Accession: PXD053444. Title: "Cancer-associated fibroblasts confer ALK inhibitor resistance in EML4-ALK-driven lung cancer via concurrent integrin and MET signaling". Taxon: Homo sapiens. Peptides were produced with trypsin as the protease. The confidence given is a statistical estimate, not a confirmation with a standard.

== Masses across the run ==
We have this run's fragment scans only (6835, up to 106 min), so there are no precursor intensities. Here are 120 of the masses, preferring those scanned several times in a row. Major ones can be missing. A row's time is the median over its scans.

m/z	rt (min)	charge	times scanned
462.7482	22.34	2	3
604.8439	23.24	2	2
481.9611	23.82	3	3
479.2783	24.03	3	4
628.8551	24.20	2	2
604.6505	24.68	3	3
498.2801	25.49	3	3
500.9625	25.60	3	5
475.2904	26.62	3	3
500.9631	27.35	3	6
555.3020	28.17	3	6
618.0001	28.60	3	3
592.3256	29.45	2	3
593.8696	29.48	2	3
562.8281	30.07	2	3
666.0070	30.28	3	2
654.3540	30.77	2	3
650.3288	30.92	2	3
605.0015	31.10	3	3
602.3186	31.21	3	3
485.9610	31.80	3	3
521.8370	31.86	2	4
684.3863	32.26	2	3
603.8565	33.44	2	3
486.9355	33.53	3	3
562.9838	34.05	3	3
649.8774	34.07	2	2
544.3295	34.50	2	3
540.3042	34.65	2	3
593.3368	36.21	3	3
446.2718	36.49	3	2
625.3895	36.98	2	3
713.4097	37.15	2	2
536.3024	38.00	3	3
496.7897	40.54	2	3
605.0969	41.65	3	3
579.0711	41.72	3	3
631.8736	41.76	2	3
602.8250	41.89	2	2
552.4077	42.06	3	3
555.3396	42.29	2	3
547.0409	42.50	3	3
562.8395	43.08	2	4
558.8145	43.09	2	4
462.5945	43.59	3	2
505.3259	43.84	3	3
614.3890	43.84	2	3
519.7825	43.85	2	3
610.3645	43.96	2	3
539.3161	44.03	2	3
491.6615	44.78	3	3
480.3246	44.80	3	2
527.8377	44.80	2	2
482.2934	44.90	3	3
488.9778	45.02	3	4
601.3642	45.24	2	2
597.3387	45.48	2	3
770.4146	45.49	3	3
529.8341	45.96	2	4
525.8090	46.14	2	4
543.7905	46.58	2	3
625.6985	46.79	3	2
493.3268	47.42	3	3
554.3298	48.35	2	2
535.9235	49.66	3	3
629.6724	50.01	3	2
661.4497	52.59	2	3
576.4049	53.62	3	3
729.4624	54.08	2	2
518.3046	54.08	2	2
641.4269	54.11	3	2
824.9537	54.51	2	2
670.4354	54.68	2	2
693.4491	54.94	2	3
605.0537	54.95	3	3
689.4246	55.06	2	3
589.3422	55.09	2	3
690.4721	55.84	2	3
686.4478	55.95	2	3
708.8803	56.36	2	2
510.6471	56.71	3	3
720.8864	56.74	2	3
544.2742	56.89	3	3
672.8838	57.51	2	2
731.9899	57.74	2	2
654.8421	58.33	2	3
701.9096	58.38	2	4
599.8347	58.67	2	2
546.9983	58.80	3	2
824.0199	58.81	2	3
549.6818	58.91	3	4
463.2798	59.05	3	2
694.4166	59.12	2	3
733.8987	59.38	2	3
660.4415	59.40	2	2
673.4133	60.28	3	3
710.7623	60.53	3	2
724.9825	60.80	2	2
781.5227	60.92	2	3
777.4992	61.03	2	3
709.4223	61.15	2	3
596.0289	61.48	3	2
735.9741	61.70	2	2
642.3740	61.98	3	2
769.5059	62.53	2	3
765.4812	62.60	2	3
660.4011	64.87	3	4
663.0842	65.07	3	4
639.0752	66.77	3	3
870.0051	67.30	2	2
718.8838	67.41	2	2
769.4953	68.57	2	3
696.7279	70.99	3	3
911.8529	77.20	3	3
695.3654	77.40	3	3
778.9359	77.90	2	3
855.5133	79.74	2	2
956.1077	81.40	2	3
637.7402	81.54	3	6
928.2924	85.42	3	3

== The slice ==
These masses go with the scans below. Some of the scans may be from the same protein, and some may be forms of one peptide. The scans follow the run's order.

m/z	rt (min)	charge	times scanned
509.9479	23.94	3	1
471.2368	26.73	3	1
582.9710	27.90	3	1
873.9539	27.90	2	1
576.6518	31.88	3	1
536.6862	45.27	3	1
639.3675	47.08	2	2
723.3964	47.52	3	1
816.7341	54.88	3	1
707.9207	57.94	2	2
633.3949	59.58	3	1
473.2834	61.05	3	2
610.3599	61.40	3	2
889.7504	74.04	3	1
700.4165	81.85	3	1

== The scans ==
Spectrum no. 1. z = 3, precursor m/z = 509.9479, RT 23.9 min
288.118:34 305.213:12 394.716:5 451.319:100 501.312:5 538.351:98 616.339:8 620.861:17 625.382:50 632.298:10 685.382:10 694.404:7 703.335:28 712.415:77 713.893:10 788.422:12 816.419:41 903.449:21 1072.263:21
Possible identities:
* TGETSRALSSSK(+304.21) (99%)
Peak assignments: 288.118 b(3) | 305.213 whole tag | 451.319 y(1) | 538.351 y(2) | 620.861 y(9)++ | 625.382 y(3) | 632.298 b(6) | 685.382 y(10)++ | 694.404 y(4)-H2O | 703.335 b(7) | 712.415 y(4) | 713.893 y(11)++ | 788.422 a(8) | 816.419 b(8) | 903.449 b(9)

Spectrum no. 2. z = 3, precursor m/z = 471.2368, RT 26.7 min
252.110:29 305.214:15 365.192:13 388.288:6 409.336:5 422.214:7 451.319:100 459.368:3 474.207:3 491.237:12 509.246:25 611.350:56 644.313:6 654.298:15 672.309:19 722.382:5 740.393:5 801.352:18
Possible identities:
* NHLGSYEC(+57.02)K(+304.21) (98%)
Peak assignments: 252.110 b(2) | 305.214 whole tag | 365.192 b(3) | 422.214 b(4) | 451.319 y(1) | 491.237 b(5)-H2O | 509.246 b(5) | 611.350 y(2) | 644.313 a(6) | 654.298 b(6)-H2O | 672.309 b(6) | 722.382 y(3)-H2O | 740.393 y(3) | 801.352 b(7)

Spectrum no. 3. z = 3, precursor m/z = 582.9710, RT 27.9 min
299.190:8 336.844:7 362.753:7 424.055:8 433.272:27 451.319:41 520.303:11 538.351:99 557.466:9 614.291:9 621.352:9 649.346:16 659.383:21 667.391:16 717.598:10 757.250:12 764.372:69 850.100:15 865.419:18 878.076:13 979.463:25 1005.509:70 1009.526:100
Possible identities:
* (+304.21)-QSEDTNTESK(+304.21) (99%)
Peak assignments: 433.272 b(1) | 451.319 y(1) | 520.303 b(2) | 538.351 y(2) | 621.352 a(3) | 649.346 b(3) | 667.391 y(3) | 764.372 b(4) | 865.419 b(5) | 979.463 b(6)

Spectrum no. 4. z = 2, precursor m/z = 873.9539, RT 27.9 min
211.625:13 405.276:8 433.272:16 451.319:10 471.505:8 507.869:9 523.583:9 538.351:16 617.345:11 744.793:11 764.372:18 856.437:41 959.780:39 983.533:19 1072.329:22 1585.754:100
Same neutral mass as scan 3, in a different charge state and at about the same time. The peaks in common include scan 3's b(1), b(4), y(1) and y(2).
Possible identities:
* (+304.21)-QSEDTNTESK(+304.21) (90%)
Peak assignments: 405.276 a(1) | 433.272 b(1) | 451.319 y(1) | 538.351 y(2) | 764.372 b(4) | 983.533 y(6)

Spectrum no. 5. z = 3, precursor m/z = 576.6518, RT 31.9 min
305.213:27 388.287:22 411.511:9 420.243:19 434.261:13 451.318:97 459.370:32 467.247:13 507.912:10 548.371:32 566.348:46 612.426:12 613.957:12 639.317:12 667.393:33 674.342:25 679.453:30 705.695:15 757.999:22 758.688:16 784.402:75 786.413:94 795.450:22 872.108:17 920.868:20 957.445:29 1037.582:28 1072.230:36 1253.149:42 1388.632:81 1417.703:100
Possible identities:
* (+304.21)-DRDLEQTDK(+304.21) (99%)
Peak assignments: 305.213 whole tag | 420.243 b(1) | 451.318 y(1) | 467.247 b(5)++ | 566.348 y(2) | 639.317 b(8)++ | 667.393 y(3) | 674.342 b(3)-NH3 | 795.450 y(4) | 1037.582 y(6)

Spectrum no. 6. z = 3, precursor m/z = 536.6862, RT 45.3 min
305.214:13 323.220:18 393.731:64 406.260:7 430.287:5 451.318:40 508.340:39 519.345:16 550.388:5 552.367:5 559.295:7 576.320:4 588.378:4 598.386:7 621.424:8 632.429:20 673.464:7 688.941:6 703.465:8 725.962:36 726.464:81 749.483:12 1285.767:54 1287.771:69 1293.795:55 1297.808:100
Possible identities:
* (+304.21)-TLLARQIGK(+304.21) (99%)
Peak assignments: 305.214 whole tag | 406.260 b(1) | 430.287 b(5)++ | 451.318 y(1) | 508.340 y(2) | 519.345 b(2) | 621.424 y(3) | 632.429 b(3) | 703.465 b(4) | 749.483 y(4)

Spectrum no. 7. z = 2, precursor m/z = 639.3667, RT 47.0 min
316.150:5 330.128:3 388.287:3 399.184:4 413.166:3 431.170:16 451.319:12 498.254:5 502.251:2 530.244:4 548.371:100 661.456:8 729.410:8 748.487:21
Possible identities:
* TDVDVSLPK(+304.21) (99%)
Peak assignments: 316.150 b(3) | 330.128 internal DVD | 413.166 b(4)-H2O | 451.319 y(1) | 502.251 a(5) | 530.244 b(5) | 548.371 y(2) | 661.456 y(3) | 748.487 y(4)

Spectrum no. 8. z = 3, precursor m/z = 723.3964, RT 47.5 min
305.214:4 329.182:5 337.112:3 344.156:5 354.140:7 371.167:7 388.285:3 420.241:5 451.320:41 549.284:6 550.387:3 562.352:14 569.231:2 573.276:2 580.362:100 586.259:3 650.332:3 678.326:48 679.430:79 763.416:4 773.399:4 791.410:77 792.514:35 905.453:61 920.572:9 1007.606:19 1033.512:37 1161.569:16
Possible identities:
* (+304.21)-DEEINQQSQLVEK(+304.21) (99%)
Peak assignments: 305.214 whole tag | 329.182 internal SQL | 344.156 internal QQS | 371.167 internal NQQ | 420.241 b(1) | 451.320 y(1) | 549.284 b(2) | 562.352 y(2)-H2O | 580.362 y(2) | 650.332 a(3) | 678.326 b(3) | 679.430 y(3) | 763.416 a(4) | 773.399 b(4)-H2O | 791.410 b(4) | 792.514 y(4) | 905.453 b(5) | 920.572 y(5) | 1007.606 y(6) | 1033.512 b(6) | 1161.569 b(7)

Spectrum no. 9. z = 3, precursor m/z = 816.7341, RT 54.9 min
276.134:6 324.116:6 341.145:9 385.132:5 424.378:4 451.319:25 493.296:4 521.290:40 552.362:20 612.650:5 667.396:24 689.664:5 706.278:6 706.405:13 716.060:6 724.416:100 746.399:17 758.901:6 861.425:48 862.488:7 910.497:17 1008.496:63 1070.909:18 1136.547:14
Possible identities:
* (+304.21)-SEPQDFQEADSWGDTK(+304.21) (99%)
Peak assignments: 276.134 internal FQ | 341.145 internal PQD | 451.319 y(1) | 493.296 a(2) | 521.290 b(2) | 552.362 y(2) | 667.396 y(3) | 706.405 y(4)-H2O | 724.416 y(4) | 746.399 b(4) | 861.425 b(5) | 910.497 y(5) | 1008.496 b(6) | 1136.547 b(7)

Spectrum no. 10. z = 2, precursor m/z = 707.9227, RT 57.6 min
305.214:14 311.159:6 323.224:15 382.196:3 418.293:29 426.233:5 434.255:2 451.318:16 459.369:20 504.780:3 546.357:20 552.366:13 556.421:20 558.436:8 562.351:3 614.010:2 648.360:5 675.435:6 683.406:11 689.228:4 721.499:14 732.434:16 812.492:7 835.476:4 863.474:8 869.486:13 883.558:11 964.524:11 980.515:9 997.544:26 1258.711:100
Possible identities:
* (+304.21)-IQETSTK(+304.21) (15%)
* (+304.21)-IEQTSTK(+304.21) (15%)
* (+304.21)-LQGSHHK(+304.21) (5%)
Peak assignments for the leading candidate: 305.214 whole tag | 418.293 b(1) | 451.318 y(1) | 546.357 b(2) | 552.366 y(2) | 835.476 a(5) | 863.474 b(5) | 869.486 y(5) | 964.524 b(6) | 980.515 y(6)-NH3 | 997.544 y(6)

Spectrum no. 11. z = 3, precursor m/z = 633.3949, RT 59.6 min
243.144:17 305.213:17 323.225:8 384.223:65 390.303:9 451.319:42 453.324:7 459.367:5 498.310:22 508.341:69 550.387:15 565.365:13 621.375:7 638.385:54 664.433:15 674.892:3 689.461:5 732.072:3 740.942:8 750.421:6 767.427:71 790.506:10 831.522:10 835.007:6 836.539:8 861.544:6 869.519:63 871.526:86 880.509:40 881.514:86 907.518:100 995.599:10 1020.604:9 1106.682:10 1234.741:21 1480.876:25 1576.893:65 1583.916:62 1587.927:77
Possible identities:
* (+304.21)-LFVQDLATRVK(+304.21) (99%)
Peak assignments: 305.213 whole tag | 390.303 a(1) | 451.319 y(1) | 550.387 y(2) | 565.365 b(2) | 664.433 b(3) | 674.892 b(9)++ | 689.461 y(3)-NH3 | 740.942 y(10)++ | 790.506 y(4)-NH3 | 861.544 y(5)-NH3 | 907.518 b(5) | 1020.604 b(6) | 1106.682 y(7) | 1234.741 y(8) | 1480.876 y(10)

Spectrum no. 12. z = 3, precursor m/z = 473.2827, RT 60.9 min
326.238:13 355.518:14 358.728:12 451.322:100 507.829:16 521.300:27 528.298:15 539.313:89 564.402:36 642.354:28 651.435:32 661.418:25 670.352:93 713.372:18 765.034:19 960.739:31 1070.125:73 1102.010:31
Possible identities:
* (+304.21)-FSMPSLK(+304.21) (98%)
Peak assignments: 451.322 y(1) | 521.300 b(2)-H2O | 539.313 b(2) | 564.402 y(2) | 642.354 a(3) | 651.435 y(3) | 670.352 b(3)

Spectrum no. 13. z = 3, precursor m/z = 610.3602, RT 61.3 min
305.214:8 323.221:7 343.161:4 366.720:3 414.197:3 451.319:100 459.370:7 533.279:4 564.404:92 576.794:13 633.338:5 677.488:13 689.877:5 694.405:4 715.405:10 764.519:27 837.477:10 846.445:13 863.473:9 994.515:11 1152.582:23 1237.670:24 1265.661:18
Possible identities:
* (+304.21)-RAAEMMASLLK(+304.21) (99%)
Peak assignments: 305.214 whole tag | 366.720 b(4)++ | 451.319 y(1) | 533.279 b(7)++ | 564.404 y(2) | 576.794 b(8)++ | 633.338 b(9)++ | 677.488 y(3) | 689.877 b(10)++ | 715.405 b(4)-NH3 | 764.519 y(4) | 846.445 b(5)-NH3 | 863.473 b(5) | 994.515 b(6) | 1152.582 b(8) | 1237.670 a(9) | 1265.661 b(9)

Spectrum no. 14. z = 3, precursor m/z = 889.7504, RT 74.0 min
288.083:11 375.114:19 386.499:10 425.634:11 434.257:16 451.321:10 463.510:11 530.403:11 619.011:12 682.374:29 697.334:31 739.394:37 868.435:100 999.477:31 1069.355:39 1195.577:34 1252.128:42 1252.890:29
Possible identities:
* (+304.21)-ETFGEMSDGDVQEQLRLYDM (90%)
Peak assignments: 288.083 internal DGD | 375.114 internal SDGD | 434.257 b(1) | 682.374 b(3) | 697.334 y(5) | 739.394 b(4) | 868.435 b(5) | 999.477 b(6) | 1195.577 y(9)

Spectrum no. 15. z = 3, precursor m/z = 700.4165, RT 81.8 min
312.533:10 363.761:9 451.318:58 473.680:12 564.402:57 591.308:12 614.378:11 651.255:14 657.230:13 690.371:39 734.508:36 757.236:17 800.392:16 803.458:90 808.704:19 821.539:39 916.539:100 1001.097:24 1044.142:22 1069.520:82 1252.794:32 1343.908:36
Possible identities:
* (+304.21)-GDNVLINTFSGLLK(+304.21) (99%)
Peak assignments: 451.318 y(1) | 564.402 y(2) | 591.308 b(3) | 690.371 b(4) | 734.508 y(4) | 803.458 b(5) | 821.539 y(5) | 916.539 b(6)

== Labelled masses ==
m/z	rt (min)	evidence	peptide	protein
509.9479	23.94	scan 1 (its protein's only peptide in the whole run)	TGETSRALSSSK(+304.21)	SUB1 (rests on one peptide)
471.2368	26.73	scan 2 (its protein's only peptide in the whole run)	NHLGSYEC(+57.02)K(+304.21)	SF3A2 (rests on one peptide)
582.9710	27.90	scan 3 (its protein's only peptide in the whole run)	(+304.21)-QSEDTNTESK(+304.21)	LUC7L3 (rests on one peptide)
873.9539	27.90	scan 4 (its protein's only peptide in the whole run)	(+304.21)-QSEDTNTESK(+304.21)	LUC7L3 (rests on one peptide)
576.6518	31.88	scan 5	(+304.21)-DRDLEQTDK(+304.21)	MAP1A
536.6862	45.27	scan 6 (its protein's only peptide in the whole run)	(+304.21)-TLLARQIGK(+304.21)	NSF (rests on one peptide)
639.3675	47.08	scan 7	TDVDVSLPK(+304.21)	AHNAK
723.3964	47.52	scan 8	(+304.21)-DEEINQQSQLVEK(+304.21)	KIF5B
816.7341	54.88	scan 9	(+304.21)-SEPQDFQEADSWGDTK(+304.21)	MAP1A
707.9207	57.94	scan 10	(+304.21)-IQETSTK(+304.21) (only a guess)	-
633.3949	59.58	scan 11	(+304.21)-LFVQDLATRVK(+304.21)	KIF5B
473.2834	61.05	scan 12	(+304.21)-FSMPSLK(+304.21)	AHNAK
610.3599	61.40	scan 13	(+304.21)-RAAEMMASLLK(+304.21)	KIF5B
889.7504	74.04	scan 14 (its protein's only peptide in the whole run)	(+304.21)-ETFGEMSDGDVQEQLRLYDM	MXRA7 (rests on one peptide)
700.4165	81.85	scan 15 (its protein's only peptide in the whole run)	(+304.21)-GDNVLINTFSGLLK(+304.21)	MAP3K6 (rests on one peptide)

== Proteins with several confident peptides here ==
- Scans 5 and 9: 2 peptides of Microtubule-associated protein 1A (MAP1A, P78559). These scans cover residues 1019-1034 and 1520-1528 of its 2803 residues.
- Scans 7 and 12: 2 peptides of Neuroblast differentiation-associated protein AHNAK (AHNAK, Q09666). These scans cover residues 1006-1012 and 1595-1603 of its 5890 residues.
- Scans 8, 11 and 13: 3 peptides of Kinesin-1 heavy chain (KIF5B, P33176). These scans cover residues 436-448, 550-560 and 802-812 of its 963 residues.